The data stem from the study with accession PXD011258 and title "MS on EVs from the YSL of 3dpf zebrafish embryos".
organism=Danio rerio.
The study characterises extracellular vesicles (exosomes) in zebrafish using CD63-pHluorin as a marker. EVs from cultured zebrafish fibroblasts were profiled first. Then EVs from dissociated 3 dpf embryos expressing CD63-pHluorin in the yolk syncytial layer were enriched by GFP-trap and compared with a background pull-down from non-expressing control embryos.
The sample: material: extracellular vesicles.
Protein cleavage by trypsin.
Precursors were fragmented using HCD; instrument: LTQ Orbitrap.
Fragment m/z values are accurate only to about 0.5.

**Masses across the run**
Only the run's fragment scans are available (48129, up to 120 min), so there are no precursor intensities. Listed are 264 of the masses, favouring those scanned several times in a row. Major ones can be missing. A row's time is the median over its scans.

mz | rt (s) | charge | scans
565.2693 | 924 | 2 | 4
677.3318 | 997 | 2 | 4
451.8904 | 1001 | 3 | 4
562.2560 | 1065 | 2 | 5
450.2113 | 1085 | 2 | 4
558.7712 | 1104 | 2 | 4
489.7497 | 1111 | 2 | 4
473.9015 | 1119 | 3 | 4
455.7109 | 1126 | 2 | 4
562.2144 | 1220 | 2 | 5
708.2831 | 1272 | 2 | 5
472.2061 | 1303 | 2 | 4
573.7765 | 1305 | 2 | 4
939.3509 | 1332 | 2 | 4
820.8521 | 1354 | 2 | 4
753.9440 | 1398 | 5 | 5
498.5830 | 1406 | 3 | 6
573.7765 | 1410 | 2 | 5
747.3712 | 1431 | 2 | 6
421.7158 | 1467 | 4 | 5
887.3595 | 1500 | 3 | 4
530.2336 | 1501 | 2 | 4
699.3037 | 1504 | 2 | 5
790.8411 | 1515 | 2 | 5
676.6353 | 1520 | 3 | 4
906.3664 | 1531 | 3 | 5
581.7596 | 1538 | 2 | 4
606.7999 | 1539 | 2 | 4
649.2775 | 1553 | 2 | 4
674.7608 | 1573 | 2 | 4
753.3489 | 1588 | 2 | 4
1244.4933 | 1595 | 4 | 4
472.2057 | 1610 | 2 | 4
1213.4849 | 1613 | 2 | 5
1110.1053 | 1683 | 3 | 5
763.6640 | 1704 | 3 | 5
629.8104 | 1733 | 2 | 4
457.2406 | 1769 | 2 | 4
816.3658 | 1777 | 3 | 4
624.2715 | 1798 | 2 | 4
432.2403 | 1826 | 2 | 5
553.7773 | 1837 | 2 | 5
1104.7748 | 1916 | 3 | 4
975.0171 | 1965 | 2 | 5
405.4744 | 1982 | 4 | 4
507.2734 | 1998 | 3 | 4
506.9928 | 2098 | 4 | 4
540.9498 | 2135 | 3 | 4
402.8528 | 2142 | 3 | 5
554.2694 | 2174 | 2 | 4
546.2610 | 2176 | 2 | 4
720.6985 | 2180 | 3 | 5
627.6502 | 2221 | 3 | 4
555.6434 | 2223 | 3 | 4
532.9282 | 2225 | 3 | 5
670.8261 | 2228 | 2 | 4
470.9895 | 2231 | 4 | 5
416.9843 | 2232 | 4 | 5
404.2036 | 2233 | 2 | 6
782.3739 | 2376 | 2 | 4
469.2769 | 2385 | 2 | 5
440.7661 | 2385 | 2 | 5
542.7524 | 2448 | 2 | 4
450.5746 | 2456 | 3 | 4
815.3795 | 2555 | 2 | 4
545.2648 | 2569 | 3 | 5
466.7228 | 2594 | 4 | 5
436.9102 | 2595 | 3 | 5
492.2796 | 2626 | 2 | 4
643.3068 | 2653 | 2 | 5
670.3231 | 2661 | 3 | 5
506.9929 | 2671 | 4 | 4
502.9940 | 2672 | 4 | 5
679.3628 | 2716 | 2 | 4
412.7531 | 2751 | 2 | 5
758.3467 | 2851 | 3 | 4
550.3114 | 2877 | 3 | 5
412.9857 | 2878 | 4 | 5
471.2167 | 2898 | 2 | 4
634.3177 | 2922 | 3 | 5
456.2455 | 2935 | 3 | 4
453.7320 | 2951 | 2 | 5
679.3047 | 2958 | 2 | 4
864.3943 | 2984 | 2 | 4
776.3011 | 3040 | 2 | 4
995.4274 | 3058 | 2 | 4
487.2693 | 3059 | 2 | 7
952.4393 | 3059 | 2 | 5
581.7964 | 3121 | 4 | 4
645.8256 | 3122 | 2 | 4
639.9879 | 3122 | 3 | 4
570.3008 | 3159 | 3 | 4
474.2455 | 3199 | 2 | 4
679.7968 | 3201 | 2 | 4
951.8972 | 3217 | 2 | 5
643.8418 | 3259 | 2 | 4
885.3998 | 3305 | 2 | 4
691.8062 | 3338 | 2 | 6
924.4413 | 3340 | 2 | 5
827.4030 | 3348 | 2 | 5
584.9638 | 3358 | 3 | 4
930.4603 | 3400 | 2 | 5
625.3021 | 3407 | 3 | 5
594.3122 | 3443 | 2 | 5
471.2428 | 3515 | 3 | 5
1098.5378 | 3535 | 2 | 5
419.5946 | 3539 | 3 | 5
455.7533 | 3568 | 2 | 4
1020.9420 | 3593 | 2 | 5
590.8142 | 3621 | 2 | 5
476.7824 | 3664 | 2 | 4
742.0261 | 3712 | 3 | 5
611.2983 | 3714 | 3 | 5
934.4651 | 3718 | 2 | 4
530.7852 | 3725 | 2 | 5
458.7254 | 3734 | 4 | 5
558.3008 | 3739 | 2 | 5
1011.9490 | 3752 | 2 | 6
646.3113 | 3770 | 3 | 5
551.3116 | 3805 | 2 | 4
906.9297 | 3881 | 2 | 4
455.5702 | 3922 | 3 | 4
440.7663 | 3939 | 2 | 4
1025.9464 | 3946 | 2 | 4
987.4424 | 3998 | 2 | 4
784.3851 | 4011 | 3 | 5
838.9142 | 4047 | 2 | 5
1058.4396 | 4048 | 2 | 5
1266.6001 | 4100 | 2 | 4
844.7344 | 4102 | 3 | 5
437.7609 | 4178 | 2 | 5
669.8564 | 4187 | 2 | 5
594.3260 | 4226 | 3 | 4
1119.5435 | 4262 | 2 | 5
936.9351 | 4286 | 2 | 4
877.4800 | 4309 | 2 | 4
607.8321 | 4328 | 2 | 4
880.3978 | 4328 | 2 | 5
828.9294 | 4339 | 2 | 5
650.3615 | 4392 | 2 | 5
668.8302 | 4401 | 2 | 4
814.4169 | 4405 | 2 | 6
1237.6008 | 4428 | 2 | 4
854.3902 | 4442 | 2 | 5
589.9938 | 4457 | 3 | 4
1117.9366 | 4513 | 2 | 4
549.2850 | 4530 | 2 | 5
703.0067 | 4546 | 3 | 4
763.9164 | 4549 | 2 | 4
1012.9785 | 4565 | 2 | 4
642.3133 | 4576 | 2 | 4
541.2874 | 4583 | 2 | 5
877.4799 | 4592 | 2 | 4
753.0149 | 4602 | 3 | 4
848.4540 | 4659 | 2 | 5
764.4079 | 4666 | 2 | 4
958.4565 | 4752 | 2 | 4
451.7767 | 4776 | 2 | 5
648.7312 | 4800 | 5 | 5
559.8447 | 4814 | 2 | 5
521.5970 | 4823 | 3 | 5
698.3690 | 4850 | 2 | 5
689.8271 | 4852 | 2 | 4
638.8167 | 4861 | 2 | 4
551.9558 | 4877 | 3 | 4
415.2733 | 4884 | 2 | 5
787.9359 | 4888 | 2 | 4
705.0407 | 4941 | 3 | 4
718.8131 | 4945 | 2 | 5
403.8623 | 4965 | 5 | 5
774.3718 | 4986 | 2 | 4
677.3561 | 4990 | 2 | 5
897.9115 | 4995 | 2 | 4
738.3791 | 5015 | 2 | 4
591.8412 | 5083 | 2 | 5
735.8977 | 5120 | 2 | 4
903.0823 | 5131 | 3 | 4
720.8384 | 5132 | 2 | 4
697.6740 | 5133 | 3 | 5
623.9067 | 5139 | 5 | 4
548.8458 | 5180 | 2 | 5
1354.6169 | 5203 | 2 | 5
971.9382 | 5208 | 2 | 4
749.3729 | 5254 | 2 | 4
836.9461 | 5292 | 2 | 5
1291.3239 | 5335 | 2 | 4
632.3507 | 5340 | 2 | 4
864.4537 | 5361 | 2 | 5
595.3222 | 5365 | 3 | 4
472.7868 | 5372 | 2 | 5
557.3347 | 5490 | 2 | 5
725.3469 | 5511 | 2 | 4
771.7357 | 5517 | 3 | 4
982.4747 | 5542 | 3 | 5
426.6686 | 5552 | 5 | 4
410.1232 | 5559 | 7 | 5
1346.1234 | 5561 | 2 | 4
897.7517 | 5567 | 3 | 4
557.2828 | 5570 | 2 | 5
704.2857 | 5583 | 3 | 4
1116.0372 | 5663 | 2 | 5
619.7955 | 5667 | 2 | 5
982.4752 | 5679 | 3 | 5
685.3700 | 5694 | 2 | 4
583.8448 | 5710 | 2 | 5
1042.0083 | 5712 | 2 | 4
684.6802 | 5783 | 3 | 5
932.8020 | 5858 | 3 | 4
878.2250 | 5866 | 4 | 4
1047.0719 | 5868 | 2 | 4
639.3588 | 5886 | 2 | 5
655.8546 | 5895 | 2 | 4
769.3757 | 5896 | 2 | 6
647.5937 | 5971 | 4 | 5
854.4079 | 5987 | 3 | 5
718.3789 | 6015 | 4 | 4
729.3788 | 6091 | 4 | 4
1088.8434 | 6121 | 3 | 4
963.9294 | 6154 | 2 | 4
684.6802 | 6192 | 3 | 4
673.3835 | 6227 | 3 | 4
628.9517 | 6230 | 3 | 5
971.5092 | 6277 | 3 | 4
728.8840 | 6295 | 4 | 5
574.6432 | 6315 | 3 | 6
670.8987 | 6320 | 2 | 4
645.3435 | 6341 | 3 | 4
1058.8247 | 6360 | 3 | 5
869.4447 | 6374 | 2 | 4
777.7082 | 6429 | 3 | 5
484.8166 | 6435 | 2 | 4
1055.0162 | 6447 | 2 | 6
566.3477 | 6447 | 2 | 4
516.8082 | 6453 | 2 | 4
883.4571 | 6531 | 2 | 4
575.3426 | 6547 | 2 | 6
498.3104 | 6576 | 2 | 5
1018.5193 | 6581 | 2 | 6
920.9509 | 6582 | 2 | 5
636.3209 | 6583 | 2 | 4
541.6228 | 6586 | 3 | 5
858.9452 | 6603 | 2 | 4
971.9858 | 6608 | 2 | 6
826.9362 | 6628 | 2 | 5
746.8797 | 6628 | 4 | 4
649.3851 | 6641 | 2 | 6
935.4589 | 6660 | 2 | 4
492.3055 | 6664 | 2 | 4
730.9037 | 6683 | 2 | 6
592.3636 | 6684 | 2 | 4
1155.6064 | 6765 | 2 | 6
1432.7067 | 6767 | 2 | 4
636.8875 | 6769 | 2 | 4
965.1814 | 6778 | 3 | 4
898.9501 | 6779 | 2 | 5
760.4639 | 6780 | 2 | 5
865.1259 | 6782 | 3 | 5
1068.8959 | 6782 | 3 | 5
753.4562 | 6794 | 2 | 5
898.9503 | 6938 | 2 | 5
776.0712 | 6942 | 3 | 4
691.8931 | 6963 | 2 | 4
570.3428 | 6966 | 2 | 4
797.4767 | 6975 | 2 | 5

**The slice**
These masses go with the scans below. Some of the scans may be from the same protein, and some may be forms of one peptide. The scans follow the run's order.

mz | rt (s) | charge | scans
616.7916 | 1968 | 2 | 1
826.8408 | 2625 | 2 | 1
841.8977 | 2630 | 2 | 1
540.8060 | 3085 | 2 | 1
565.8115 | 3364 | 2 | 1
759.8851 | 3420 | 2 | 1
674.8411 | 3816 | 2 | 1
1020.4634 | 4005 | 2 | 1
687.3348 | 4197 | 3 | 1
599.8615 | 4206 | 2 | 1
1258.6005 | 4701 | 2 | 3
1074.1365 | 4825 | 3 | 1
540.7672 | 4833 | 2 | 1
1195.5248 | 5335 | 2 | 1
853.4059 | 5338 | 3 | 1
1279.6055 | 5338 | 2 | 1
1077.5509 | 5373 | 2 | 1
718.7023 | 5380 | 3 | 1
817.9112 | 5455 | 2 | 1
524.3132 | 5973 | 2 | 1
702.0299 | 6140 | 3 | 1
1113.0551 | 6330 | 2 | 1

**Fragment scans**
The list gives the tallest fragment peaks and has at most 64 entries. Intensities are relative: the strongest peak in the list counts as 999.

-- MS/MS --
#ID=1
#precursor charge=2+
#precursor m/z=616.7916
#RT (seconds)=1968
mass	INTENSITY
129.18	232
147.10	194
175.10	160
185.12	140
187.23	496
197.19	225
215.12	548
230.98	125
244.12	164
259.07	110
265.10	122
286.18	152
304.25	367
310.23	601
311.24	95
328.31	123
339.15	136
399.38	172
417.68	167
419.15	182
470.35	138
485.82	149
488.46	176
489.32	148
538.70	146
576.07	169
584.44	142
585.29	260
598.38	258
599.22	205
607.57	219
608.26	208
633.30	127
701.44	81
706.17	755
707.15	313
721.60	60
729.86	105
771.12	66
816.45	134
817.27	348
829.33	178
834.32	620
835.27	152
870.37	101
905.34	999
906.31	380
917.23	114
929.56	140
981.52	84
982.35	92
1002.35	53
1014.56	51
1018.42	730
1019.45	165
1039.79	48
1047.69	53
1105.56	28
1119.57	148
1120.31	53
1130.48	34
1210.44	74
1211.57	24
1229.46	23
Best hit: LTLAQGDDDER - 0.99
Labelled peaks:
  175.10 y1
  187.23 a2
  197.19 b2-H2O
  215.12 b2
  286.18 y2-H2O
  304.25 y2
  310.23 b3-H2O
  328.31 b3
  399.38 b4
  417.68 y7++
  419.15 y3
  584.44 b6
  706.17 y6
  707.15 y6 13C
  817.27 y7-NH3
  834.32 y7
  835.27 y7 13C
  905.34 y8
  906.31 y8 13C
  1018.42 y9
  1019.45 y9 13C
  1119.57 y10

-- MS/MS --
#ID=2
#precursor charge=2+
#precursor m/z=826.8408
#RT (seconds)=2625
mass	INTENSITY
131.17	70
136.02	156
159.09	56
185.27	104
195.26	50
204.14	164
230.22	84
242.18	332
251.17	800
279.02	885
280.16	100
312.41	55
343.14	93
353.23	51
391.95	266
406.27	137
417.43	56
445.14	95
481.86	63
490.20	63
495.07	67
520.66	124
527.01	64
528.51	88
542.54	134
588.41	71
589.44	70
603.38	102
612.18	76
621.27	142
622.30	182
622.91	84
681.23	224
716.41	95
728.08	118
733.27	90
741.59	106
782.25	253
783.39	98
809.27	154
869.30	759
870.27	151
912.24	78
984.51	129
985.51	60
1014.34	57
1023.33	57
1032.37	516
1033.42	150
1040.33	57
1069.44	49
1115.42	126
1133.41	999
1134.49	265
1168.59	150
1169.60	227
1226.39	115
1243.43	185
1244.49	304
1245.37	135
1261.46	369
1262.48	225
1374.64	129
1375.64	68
Best hit: DYIQTYSTC(cam)DSDGK - 0.99
Labelled peaks:
  136.02 immonium Y
  204.14 y2
  251.17 a2
  279.02 b2
  406.27 y4
  603.38 b5-H2O
  621.27 b5
  622.30 y11-H2O++
  681.23 y6
  782.25 y7
  783.39 y7 13C
  869.30 y8
  870.27 y8 13C
  1014.34 y9-H2O
  1032.37 y9
  1033.42 y9 13C
  1115.42 b9-NH3 or y10-H2O
  1133.41 y10
  1134.49 y10 13C
  1243.43 y11-H2O
  1244.49 y11-NH3
  1245.37 y11-NH3 13C
  1261.46 y11
  1262.48 y11 13C
  1374.64 y12
  1375.64 y12 13C

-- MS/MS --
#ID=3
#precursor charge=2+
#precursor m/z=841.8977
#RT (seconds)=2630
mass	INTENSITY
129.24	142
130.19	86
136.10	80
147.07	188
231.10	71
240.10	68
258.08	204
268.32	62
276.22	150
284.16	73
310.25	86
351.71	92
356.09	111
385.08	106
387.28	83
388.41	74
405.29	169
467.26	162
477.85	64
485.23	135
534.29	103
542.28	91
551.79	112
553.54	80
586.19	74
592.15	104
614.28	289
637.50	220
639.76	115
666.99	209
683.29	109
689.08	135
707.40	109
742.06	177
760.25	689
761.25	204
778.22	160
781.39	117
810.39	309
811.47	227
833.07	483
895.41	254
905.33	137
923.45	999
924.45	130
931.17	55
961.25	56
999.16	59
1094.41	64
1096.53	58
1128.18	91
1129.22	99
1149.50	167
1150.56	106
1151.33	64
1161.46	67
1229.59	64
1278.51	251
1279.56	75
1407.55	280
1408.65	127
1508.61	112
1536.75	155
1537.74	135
Best hit: (pyro)-QRVENAELPEEEEK - 0.99
Labelled peaks:
  147.07 y1
  240.10 a2
  258.08 y2-H2O
  268.32 b2
  276.22 y2
  387.28 y3-H2O
  405.29 y3
  534.29 y4
  592.15 b5-H2O
  639.76 b11++
  760.25 y6
  761.25 y6 13C
  810.39 b7
  833.07 precursor-H2O++
  895.41 a8
  905.33 b8-H2O
  923.45 b8
  924.45 b8 13C
  1149.50 b10
  1150.56 b10 13C
  1278.51 b11
  1279.56 b11 13C
  1407.55 b12
  1408.65 b12 13C
  1536.75 b13
  1537.74 b13 13C

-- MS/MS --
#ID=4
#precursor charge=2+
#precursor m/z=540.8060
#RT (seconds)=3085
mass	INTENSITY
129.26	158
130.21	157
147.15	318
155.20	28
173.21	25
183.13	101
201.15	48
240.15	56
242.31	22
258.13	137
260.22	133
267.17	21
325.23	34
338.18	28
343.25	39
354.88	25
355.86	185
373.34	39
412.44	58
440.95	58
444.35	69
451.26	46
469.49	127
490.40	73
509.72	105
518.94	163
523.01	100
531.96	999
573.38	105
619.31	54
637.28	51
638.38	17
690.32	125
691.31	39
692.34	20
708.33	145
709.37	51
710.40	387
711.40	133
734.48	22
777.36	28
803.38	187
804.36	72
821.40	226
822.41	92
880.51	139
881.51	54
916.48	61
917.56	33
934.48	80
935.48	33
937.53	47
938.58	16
Best hit: not identified

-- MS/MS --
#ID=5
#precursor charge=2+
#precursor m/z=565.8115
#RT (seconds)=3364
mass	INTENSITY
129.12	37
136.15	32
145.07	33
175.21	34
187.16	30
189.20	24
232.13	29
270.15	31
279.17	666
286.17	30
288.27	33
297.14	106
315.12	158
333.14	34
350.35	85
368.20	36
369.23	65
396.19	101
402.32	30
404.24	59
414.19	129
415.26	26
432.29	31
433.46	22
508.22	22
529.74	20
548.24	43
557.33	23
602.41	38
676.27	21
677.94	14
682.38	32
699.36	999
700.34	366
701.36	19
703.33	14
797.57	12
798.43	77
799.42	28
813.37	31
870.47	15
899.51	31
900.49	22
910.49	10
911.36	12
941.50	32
Best hit: SGSTVPSILNR - 0.99
Labelled peaks:
  145.07 b2
  175.21 y1
  232.13 b3
  315.12 b4-H2O
  333.14 b4
  350.35 y6++
  402.32 y3
  404.24 a5
  414.19 b5-H2O
  415.26 b5-H2O 13C
  432.29 b5
  602.41 y5
  682.38 y6-NH3
  699.36 y6
  700.34 y6 13C
  798.43 y7
  799.42 y7 13C
  899.51 y8
  900.49 y8 13C

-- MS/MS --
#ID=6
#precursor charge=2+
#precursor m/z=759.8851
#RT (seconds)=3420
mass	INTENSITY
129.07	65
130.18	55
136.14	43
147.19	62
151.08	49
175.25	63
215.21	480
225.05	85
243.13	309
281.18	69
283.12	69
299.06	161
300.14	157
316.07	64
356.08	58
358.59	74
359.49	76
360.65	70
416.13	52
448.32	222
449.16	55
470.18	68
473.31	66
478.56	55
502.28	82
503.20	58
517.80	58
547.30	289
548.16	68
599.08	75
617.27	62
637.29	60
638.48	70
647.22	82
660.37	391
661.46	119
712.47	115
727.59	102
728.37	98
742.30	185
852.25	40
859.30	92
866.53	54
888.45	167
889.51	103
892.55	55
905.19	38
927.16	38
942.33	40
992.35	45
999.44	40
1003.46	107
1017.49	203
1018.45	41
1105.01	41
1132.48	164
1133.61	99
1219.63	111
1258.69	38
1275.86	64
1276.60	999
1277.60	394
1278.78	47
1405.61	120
Best hit: IEGSDEEVIVATTR - 0.99
Labelled peaks:
  175.25 y1
  215.21 a2
  225.05 b2-H2O
  243.13 b2
  283.12 b3-NH3
  300.14 b3
  448.32 y4
  449.16 y4 13C
  502.28 b5
  547.30 y5
  548.16 y5 13C
  660.37 y6
  661.46 y6 13C
  742.30 b7-H2O
  859.30 b8
  888.45 y8
  889.51 y8 13C
  999.44 y9-H2O
  1017.49 y9
  1018.45 y9 13C
  1132.48 y10
  1133.61 y10 13C
  1219.63 y11
  1258.69 y12-H2O
  1276.60 y12
  1277.60 y12 13C
  1405.61 y13

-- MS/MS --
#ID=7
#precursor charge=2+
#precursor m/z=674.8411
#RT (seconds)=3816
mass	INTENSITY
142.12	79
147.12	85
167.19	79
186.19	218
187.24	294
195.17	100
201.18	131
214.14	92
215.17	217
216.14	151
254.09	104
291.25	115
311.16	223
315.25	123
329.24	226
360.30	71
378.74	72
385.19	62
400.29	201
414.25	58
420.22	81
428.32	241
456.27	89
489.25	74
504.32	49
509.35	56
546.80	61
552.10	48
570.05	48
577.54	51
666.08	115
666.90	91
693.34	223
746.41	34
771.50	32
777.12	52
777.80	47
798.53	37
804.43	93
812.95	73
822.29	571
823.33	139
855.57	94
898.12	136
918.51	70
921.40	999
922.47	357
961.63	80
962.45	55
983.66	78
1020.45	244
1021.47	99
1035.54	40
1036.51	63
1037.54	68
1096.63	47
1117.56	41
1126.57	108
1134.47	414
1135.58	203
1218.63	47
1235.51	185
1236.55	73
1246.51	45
Best hit: ITNVVESWEGSK - 0.99
Labelled peaks:
  147.12 y1
  187.24 a2
  215.17 b2
  291.25 y3
  311.16 b3-H2O
  329.24 b3
  400.29 a4
  420.22 y4
  428.32 b4
  509.35 b5-H2O
  666.08 precursor-H2O++
  693.34 y6
  804.43 y7-H2O
  822.29 y7
  823.33 y7 13C
  921.40 y8
  922.47 y8 13C
  1020.45 y9
  1021.47 y9 13C
  1117.56 y10-NH3
  1134.47 y10
  1135.58 y10 13C
  1218.63 y11-NH3
  1235.51 y11
  1236.55 y11 13C

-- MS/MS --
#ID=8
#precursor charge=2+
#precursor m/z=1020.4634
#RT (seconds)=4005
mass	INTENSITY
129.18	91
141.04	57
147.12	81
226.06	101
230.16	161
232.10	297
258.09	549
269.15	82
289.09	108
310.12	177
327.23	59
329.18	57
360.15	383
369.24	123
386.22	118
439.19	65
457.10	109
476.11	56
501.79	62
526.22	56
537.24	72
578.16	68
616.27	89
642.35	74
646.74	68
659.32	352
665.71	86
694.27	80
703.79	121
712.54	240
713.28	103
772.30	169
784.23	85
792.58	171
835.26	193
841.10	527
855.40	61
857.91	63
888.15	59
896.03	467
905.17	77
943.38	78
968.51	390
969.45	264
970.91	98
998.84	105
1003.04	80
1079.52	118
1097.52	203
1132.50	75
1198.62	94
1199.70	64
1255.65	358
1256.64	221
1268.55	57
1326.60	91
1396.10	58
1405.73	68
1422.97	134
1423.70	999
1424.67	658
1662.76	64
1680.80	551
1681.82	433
Best hit: AC(cam)QPC(cam)PAGTEPVLGYEYK - 0.99
Labelled peaks:
  129.18 y1-H2O
  147.12 y1
  232.10 b2
  310.12 y2
  360.15 b3
  457.10 b4
  642.35 y5-NH3
  659.32 y5
  712.54 y13++
  772.30 y6
  792.58 y14++
  841.10 y15++
  896.03 y16-H2O++
  905.17 y16++
  943.38 b9
  968.51 y8
  969.45 y8 13C
  1079.52 y9-H2O
  1097.52 y9
  1198.62 y10
  1199.70 y10 13C
  1255.65 y11
  1256.64 y11 13C
  1268.55 b12
  1326.60 y12
  1405.73 y13-H2O
  1423.70 y13
  1424.67 y13 13C
  1662.76 y15-H2O
  1680.80 y15
  1681.82 y15 13C

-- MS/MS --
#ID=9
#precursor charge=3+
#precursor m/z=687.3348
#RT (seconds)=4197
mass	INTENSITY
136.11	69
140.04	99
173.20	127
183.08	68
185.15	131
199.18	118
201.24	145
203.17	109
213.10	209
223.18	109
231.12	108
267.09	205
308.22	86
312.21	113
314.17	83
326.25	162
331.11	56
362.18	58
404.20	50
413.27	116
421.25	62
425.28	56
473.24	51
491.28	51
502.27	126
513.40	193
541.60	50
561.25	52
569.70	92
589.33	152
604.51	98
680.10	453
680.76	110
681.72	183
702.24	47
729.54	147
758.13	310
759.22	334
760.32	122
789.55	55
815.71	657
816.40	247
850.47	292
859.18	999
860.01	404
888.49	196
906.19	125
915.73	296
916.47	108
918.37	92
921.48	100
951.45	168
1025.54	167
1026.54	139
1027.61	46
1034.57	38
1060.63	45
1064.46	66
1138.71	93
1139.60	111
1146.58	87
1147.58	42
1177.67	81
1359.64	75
Best hit: ETLSN(deam)GVGYLHEGLSPTER - 0.90
Labelled peaks:
  136.11 immonium Y
  203.17 a2 or y3++
  213.10 b2-H2O
  231.12 b2
  326.25 b3-H2O
  413.27 b4-H2O
  502.27 y4
  513.40 y9++
  569.70 y10++
  589.33 y5
  680.10 y12++ or b13++
  681.72 precursor-H2O+++
  729.54 y13++
  758.13 y14++
  759.22 b8 or y7
  815.71 y15++
  859.18 y16++
  888.49 y8
  915.73 y17++
  1025.54 y9
  1026.54 y9 13C
  1138.71 y10

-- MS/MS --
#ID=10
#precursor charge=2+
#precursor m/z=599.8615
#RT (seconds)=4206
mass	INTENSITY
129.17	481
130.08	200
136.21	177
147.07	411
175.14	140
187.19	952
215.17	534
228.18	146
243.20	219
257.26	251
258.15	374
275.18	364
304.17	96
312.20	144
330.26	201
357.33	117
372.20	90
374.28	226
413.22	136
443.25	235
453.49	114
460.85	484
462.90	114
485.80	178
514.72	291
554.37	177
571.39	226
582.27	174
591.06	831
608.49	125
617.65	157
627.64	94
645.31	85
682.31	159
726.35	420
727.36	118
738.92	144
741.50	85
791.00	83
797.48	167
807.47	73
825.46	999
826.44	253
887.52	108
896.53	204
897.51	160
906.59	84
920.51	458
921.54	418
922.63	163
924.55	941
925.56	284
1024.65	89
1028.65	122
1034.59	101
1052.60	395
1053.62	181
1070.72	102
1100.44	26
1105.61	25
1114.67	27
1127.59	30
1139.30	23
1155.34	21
Best hit: (ac)-IRELTAVVQK - 0.25
Labelled peaks:
  129.17 y1-H2O
  147.07 y1
  258.15 y2-NH3
  275.18 y2
  312.20 b2
  374.28 y3
  413.22 a3
  462.90 b8++
  554.37 b4
  591.06 precursor-H2O++
  645.31 y6
  726.35 b6
  727.36 b6 13C
  797.48 a7
  807.47 b7-H2O
  825.46 b7
  826.44 b7 13C
  887.52 y8
  896.53 a8
  906.59 b8-H2O
  924.55 b8
  925.56 b8 13C
  1024.65 a9
  1034.59 b9-H2O
  1052.60 b9
  1053.62 b9 13C

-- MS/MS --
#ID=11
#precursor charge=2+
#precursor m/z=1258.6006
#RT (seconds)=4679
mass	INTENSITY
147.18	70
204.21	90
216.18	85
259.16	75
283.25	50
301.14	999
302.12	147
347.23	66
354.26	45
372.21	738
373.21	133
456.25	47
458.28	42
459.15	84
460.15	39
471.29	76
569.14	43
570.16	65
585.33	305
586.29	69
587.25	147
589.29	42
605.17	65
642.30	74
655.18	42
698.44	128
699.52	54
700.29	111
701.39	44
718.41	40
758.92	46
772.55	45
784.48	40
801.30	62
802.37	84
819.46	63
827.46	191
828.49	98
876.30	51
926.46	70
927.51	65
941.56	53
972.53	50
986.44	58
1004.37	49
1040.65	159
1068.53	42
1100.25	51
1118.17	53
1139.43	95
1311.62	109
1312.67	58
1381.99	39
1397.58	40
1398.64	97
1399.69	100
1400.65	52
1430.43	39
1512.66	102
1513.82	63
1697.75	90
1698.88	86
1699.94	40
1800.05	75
Best hit: EEMSQLTGQNSGDVNVEINVAPGK - 0.99
Labelled peaks:
  147.18 y1
  204.21 y2
  259.16 b2
  283.25 y3-H2O
  301.14 y3
  354.26 y4-H2O
  372.21 y4
  373.21 y4 13C
  459.15 b4-H2O
  471.29 y5
  585.33 y6
  586.29 y6 13C
  587.25 b5-H2O
  605.17 b5
  698.44 y7
  699.52 y7 13C
  700.29 b6-H2O
  718.41 b6
  801.30 b7-H2O
  802.37 b7-NH3
  819.46 b7
  827.46 y8
  828.49 y8 13C
  876.30 b8
  926.46 y9
  986.44 b9-H2O
  1004.37 b9
  1040.65 y10
  1139.43 y11
  1311.62 y13
  1312.67 y13 13C
  1398.64 y14
  1399.69 y14 13C
  1512.66 y15
  1513.82 y15 13C
  1697.75 y17
  1698.88 y17 13C

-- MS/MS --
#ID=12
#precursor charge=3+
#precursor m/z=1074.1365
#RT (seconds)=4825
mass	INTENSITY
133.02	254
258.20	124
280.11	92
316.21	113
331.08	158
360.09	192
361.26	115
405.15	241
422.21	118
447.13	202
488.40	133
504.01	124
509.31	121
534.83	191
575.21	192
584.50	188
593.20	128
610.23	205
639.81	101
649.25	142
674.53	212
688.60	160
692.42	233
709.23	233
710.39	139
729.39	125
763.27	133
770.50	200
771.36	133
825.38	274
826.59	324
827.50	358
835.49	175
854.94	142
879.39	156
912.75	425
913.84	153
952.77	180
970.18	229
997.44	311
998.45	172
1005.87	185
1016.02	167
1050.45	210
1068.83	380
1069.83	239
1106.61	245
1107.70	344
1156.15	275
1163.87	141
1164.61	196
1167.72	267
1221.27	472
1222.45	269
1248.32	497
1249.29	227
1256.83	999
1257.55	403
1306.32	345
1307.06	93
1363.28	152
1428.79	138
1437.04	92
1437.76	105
Best hit: TSC(cam)FNVANNNC(cam)DGLNGWEVAGDHIQSGAGR - 0.99
Labelled peaks:
  331.08 b3-H2O
  360.09 y4
  447.13 y5
  534.83 y11++
  575.21 y6
  584.50 y12++
  593.20 b5-NH3
  610.23 b5
  709.23 b6
  710.39 b6 13C
  763.27 b7-NH3
  770.50 y15++
  825.38 y8
  827.50 y16++
  912.75 y18++
  970.18 y19++
  997.44 y10
  998.45 y10 13C
  1050.45 y11-H2O or y20++
  1163.87 y22++
  1221.27 y23++
  1256.83 y24++
  1306.32 y25++
  1363.28 y26++
  1437.04 y27++

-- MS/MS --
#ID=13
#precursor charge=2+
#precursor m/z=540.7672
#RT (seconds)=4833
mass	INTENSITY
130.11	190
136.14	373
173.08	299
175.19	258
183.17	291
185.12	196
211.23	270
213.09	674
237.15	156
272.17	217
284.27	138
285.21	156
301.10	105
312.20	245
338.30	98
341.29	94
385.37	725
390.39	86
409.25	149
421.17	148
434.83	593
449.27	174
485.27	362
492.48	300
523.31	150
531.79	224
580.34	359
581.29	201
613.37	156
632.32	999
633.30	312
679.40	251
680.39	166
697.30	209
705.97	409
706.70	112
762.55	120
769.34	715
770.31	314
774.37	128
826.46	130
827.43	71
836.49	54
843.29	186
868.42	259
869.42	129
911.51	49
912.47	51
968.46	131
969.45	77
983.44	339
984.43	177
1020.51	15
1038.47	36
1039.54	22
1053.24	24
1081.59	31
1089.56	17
Best hit: PDVHFFYR - 0.99
Labelled peaks:
  136.14 immonium Y
  175.19 y1
  185.12 a2
  213.09 b2
  284.27 a3
  312.20 b3
  338.30 y2
  385.37 y5++
  421.17 a4
  434.83 y6++
  449.27 b4
  485.27 y3
  492.48 y7++
  531.79 precursor-H2O++
  632.32 y4
  633.30 y4 13C
  769.34 y5
  770.31 y5 13C
  868.42 y6
  869.42 y6 13C
  983.44 y7
  984.43 y7 13C

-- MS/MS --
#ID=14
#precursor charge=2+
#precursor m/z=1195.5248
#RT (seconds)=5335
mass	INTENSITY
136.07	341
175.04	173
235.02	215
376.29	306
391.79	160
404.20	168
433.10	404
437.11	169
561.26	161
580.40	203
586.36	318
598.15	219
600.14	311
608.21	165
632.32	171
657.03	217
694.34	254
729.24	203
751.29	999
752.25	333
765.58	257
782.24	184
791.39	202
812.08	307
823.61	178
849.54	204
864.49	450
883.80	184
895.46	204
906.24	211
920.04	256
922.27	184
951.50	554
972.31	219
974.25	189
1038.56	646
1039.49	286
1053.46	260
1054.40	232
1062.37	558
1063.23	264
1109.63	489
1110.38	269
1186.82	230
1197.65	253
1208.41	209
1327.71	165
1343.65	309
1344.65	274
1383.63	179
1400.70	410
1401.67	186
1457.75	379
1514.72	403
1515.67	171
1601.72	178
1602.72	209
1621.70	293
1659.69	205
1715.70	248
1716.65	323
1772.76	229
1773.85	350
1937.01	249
Best hit: FGYSYGGGSGGGFSASSLGGGFGGGSR - 0.99
Labelled peaks:
  136.07 immonium Y
  175.04 y1
  376.29 y4
  433.10 y5
  437.11 b4-H2O
  580.40 y6
  694.34 y8
  729.24 y17++
  751.29 y9
  752.25 y9 13C
  849.54 y21-H2O++
  864.49 y10
  951.50 y11
  972.31 b11-H2O
  1038.56 y12
  1039.49 y12 13C
  1109.63 y13
  1186.82 precursor-H2O++
  1343.65 y15
  1344.65 y15 13C
  1383.63 y16-NH3
  1400.70 y16
  1401.67 y16 13C
  1457.75 y17
  1514.72 y18
  1515.67 y18 13C
  1601.72 y19
  1602.72 y19 13C
  1621.70 b18-H2O
  1715.70 y21
  1716.65 y21 13C
  1772.76 y22

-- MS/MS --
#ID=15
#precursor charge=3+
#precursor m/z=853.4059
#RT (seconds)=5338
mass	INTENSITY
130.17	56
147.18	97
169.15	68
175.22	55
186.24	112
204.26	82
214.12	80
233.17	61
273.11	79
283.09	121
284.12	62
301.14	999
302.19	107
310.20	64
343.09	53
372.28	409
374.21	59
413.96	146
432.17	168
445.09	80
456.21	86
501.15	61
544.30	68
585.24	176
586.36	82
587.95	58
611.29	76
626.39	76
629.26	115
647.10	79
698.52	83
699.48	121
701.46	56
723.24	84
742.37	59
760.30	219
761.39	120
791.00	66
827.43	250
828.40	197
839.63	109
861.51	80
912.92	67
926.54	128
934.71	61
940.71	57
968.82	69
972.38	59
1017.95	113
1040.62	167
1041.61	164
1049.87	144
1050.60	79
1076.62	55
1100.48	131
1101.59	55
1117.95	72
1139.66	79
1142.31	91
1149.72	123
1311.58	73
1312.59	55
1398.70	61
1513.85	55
Compared with scan 11, the neutral mass is about 42.01 Da heavier. Recurring here: that scan's y6, y7, y8, y9, y10, y11, y13 and y14. Shifted by that mass: that scan's b6 to 760.30, b7 to 861.51.
Best hit: (ac)-EEMSQLTGQNSGDVNVEINVAPGK - 0.85
Labelled peaks:
  130.17 y1-NH3
  147.18 y1
  204.26 y2
  273.11 a2
  283.09 b2-H2O
  301.14 b2 or y3
  372.28 y4
  432.17 b3
  501.15 b4-H2O
  585.24 y6
  586.36 y6 13C
  629.26 b5-H2O
  698.52 y7
  701.46 b13-H2O++
  742.37 b6-H2O
  760.30 b6
  761.39 b6 13C
  827.43 y8
  861.51 b7
  926.54 y9
  1040.62 y10
  1139.66 y11
  1311.58 y13
  1312.59 y13 13C
  1398.70 y14

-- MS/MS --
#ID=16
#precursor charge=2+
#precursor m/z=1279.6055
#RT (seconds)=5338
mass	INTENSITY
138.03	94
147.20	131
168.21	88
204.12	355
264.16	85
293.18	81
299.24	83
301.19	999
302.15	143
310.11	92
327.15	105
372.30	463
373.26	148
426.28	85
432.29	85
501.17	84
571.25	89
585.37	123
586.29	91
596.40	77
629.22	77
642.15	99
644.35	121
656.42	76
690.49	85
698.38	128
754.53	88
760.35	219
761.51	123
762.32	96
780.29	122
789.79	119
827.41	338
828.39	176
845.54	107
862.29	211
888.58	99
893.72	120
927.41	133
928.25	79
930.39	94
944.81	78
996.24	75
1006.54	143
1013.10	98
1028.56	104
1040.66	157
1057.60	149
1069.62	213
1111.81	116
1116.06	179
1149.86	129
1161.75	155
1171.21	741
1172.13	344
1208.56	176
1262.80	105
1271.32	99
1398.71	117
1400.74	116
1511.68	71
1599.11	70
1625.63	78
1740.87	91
Same neutral mass as scan 15, in a different charge state and at about the same time. The peaks in common include that scan's y1, y2, y4, y6, y7, y8, y10 and y14.
Best hit: (ac)-EEMSQLTGQNSGDVNVEINVAPGK - 0.70
Labelled peaks:
  147.20 y1
  204.12 y2
  301.19 y3
  372.30 y4
  373.26 y4 13C
  432.29 b3
  501.17 b4-H2O
  585.37 y6
  629.22 b5-H2O
  656.42 y13++
  698.38 y7
  760.35 b6
  761.51 b6 13C
  827.41 y8
  828.39 y8 13C
  1028.56 b9-H2O
  1040.66 y10
  1398.71 y14

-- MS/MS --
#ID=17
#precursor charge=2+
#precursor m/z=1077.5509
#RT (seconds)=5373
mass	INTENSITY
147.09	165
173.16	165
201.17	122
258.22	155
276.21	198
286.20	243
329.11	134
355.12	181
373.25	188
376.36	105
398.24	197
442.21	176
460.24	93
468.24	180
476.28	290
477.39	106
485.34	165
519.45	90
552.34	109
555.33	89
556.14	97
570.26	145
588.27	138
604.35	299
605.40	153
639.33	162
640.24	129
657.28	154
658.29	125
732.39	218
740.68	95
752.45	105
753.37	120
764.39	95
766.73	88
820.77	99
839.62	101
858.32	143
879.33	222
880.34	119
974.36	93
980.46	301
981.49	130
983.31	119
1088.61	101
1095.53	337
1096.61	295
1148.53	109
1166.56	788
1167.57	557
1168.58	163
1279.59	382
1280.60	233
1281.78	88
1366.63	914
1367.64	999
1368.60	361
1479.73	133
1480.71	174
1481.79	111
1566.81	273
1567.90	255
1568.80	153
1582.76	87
Best hit: TALSSQSISLADTFQGATVEK - 0.99
Labelled peaks:
  147.09 y1
  173.16 b2
  258.22 a3
  276.21 y2
  286.20 b3
  355.12 b4-H2O
  373.25 b4
  442.21 b5-H2O
  460.24 b5
  476.28 y4
  477.39 y4 13C
  570.26 b6-H2O
  588.27 b6
  604.35 y6
  605.40 y6 13C
  657.28 b7-H2O
  732.39 y7
  740.68 y14++
  879.33 y8
  880.34 y8 13C
  980.46 y9
  981.49 y9 13C
  1095.53 y10
  1096.61 y10 13C
  1148.53 y11-H2O
  1166.56 y11
  1167.57 y11 13C
  1279.59 y12
  1280.60 y12 13C
  1366.63 y13
  1479.73 y14
  1566.81 y15
  1567.90 y15 13C

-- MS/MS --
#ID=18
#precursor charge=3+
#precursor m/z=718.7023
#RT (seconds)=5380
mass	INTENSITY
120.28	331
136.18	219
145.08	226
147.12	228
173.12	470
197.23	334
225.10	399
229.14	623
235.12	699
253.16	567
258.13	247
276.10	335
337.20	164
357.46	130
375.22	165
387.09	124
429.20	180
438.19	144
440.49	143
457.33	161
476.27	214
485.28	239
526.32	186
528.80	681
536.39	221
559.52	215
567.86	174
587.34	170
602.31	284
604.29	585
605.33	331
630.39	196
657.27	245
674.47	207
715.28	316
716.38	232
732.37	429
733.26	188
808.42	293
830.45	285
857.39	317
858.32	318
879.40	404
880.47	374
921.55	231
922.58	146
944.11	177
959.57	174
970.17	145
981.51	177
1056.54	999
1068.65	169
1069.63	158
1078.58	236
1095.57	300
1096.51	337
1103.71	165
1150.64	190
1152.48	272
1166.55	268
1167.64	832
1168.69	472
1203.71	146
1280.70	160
Same neutral mass as scan 17, in a different charge state and at about the same time. Recurring here: scan 17's y1, y2, y4, y6, y7, y8, y10 and y11.
Best hit: TALSSQSISLADTFQGATVEK - 0.99
Labelled peaks:
  145.08 a2
  147.12 y1
  173.12 b2
  258.13 a3 or y2-H2O
  276.10 y2
  375.22 y3
  440.49 y8++
  476.27 y4
  604.29 y6
  657.27 b7-H2O
  732.37 y7
  733.26 y7 13C
  857.39 b9-H2O
  879.40 y8
  1095.57 y10
  1166.55 y11

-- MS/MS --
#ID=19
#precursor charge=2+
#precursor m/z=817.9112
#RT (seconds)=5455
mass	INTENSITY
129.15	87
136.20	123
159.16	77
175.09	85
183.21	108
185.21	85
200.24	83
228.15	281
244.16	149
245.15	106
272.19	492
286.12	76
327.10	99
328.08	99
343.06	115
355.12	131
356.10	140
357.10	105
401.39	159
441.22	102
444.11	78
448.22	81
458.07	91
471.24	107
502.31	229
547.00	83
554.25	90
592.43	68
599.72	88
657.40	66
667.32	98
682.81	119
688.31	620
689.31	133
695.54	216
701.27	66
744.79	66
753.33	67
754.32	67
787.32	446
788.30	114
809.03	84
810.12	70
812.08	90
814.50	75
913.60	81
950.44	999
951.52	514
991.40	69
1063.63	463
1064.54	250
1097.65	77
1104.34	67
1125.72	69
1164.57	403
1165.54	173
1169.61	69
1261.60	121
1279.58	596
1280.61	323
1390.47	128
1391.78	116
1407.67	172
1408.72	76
Best hit: AGVQDTIYVWTEPR - 0.99
Labelled peaks:
  129.15 b2
  136.20 immonium Y
  159.16 immonium W
  175.09 y1
  200.24 a3
  228.15 b3
  272.19 y2
  328.08 a4
  356.10 b4
  471.24 b5
  502.31 y4
  554.25 b6-H2O
  657.40 a7
  667.32 b7-H2O
  688.31 y5
  689.31 y5 13C
  695.54 y11-H2O++
  744.79 y12-H2O++
  754.32 y12++
  787.32 y6
  788.30 y6 13C
  809.03 precursor-H2O++
  950.44 y7
  951.52 y7 13C
  1063.63 y8
  1064.54 y8 13C
  1164.57 y9
  1165.54 y9 13C
  1261.60 y10-H2O
  1279.58 y10
  1280.61 y10 13C
  1407.67 y11
  1408.72 y11 13C

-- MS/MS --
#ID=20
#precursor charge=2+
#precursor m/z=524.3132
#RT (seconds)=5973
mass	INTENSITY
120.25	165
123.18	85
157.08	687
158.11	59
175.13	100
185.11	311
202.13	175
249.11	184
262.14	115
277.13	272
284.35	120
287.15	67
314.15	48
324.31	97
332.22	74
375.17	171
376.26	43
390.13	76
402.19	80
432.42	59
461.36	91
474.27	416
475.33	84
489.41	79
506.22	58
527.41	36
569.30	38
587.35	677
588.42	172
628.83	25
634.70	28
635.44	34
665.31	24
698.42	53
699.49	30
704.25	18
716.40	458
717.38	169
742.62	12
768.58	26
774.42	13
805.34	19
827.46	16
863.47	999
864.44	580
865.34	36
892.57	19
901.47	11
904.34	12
Best hit: AIFEIVLSR - 0.99
Labelled peaks:
  120.25 immonium F
  157.08 a2
  175.13 y1
  185.11 b2
  262.14 y2
  314.15 b3-H2O
  332.22 b3
  375.17 y3
  376.26 y3 13C
  432.42 y7++
  461.36 b4
  474.27 y4
  475.33 y4 13C
  569.30 y5-H2O
  587.35 y5
  588.42 y5 13C
  698.42 y6-H2O
  699.49 y6-H2O 13C
  716.40 y6
  717.38 y6 13C
  768.58 b7-H2O
  863.47 y7
  864.44 y7 13C

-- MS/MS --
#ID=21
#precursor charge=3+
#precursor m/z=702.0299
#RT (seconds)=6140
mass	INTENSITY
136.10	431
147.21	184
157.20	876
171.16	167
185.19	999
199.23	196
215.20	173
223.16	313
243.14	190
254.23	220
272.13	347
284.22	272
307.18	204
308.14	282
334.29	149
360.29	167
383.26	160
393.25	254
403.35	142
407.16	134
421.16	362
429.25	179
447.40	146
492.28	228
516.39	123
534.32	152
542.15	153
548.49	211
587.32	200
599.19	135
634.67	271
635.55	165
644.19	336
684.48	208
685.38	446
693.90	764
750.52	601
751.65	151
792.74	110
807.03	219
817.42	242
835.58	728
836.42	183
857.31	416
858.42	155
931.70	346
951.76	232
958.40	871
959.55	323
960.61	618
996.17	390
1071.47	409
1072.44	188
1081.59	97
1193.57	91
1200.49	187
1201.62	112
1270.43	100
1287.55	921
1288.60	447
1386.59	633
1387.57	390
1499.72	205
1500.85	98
Best hit: LASYGIIVSELTGDHQLC(cam)K - 0.99
Labelled peaks:
  136.10 immonium Y
  147.21 y1
  157.20 a2
  185.19 b2
  272.13 b3
  307.18 y2
  407.16 a4
  429.25 y7++
  492.28 b5
  587.32 b6-H2O
  644.19 y11++
  685.38 y5
  693.90 y12++
  750.52 y13++
  807.03 y14++
  817.42 b8
  835.58 y15++
  857.31 y7
  858.42 y7 13C
  958.40 y8
  959.55 y8 13C
  960.61 y17++
  996.17 y18++
  1071.47 y9
  1072.44 y9 13C
  1200.49 y10
  1201.62 y10 13C
  1287.55 y11
  1288.60 y11 13C
  1386.59 y12
  1387.57 y12 13C
  1499.72 y13
  1500.85 y13 13C

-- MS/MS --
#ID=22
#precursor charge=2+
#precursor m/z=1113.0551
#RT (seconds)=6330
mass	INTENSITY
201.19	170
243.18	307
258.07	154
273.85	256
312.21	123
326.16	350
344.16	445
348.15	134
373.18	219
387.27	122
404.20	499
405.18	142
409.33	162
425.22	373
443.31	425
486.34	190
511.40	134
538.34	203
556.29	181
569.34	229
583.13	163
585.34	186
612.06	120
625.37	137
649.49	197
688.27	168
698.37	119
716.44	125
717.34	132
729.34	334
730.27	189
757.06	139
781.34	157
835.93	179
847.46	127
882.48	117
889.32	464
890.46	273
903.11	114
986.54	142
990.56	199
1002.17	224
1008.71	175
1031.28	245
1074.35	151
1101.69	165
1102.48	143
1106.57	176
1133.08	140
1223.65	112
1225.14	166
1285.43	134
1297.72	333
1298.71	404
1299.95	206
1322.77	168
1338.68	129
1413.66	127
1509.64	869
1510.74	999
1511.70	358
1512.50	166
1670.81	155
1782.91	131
Best hit: IETVLC(cam)PDPVVIC(cam)PDLPC(cam)K - 0.99
Labelled peaks:
  243.18 b2
  326.16 b3-H2O
  344.16 b3
  404.20 y3
  405.18 y3 13C
  425.22 b4-H2O
  443.31 b4
  538.34 b5-H2O
  556.29 b5
  649.49 y11++
  688.27 a6
  698.37 b6-H2O
  716.44 b6
  729.34 y6
  730.27 y6 13C
  889.32 y7
  890.46 y7 13C
  1101.69 y9
  1106.57 b10-H2O
  1223.65 b11
  1297.72 y11
  1509.64 y13
  1510.74 y13 13C
  1782.91 y15

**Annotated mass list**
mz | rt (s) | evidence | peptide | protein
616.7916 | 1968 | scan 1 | LTLAQGDDDER | col6a2
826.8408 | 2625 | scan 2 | DYIQTYSTC(cam)DSDGK | elapor2a
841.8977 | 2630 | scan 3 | (pyro)-QRVENAELPEEEEK | psmd1
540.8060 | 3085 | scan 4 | unknown | -
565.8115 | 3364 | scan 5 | SGSTVPSILNR | atp6v0a1b
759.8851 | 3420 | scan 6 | IEGSDEEVIVATTR | vars1
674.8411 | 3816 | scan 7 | ITNVVESWEGSK | elapor2a
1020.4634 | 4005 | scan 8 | AC(cam)QPC(cam)PAGTEPVLGYEYK | elapor2a
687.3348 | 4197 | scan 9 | ETLSN(deam)GVGYLHEGLSPTER | snrnp200
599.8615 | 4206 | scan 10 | (ac)-IRELTAVVQK (only a guess) | rps3, if the peptide is right
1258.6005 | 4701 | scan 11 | EEMSQLTGQNSGDVNVEINVAPGK | KRT9 of Homo sapiens (or a close relative), a contaminant
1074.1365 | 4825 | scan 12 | TSC(cam)FNVANNNC(cam)DGLNGWEVAGDHIQSGAGR | elapor2a
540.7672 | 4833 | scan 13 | PDVHFFYR | elapor2a
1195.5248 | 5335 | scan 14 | FGYSYGGGSGGGFSASSLGGGFGGGSR | KRT9 of Homo sapiens (or a close relative), a contaminant
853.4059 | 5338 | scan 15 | (ac)-EEMSQLTGQNSGDVNVEINVAPGK | KRT9 of Homo sapiens (or a close relative), a contaminant
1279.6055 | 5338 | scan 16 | (ac)-EEMSQLTGQNSGDVNVEINVAPGK (uncertain) | KRT9 of Homo sapiens (or a close relative), a contaminant, if the peptide is right
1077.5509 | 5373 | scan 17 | TALSSQSISLADTFQGATVEK | elapor2a
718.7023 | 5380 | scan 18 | TALSSQSISLADTFQGATVEK | elapor2a
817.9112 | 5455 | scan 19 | AGVQDTIYVWTEPR | elapor2a
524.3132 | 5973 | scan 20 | AIFEIVLSR | snrnp200
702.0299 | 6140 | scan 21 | LASYGIIVSELTGDHQLC(cam)K | snrnp200
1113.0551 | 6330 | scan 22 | IETVLC(cam)PDPVVIC(cam)PDLPC(cam)K | col6a2

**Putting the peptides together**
- Scans 1 and 22: 2 peptides of Collagen alpha-2(VI) chain (col6a2, A0A8M9PVL2). These scans cover residues 871-889 and 933-943 of its 1090 residues.
- Scans 2, 7, 8, 12, 13, 17, 18 and 19: 7 peptides of Uncharacterized protein isoform X1 (elapor2a, A0AB32T786). These scans cover residues 330-343, 404-421, 432-461, 517-528, 749-769, 790-797 and 870-883 of its 1082 residues.
- Scans 9, 20 and 21: 3 peptides of Activating signal cointegrator 1 complex subunit 3 (snrnp200, B0S754). These scans cover residues 556-574, 1091-1099 and 1607-1625 of its 2134 residues.
- Scans 11, 14 and 15: 2 peptides of Keratin, type I cytoskeletal 9 (KRT9, P35527, Homo sapiens), a common contaminant. These scans cover residues 69-95 and 294-317 of its 623 residues. Scan 16 may belong here too.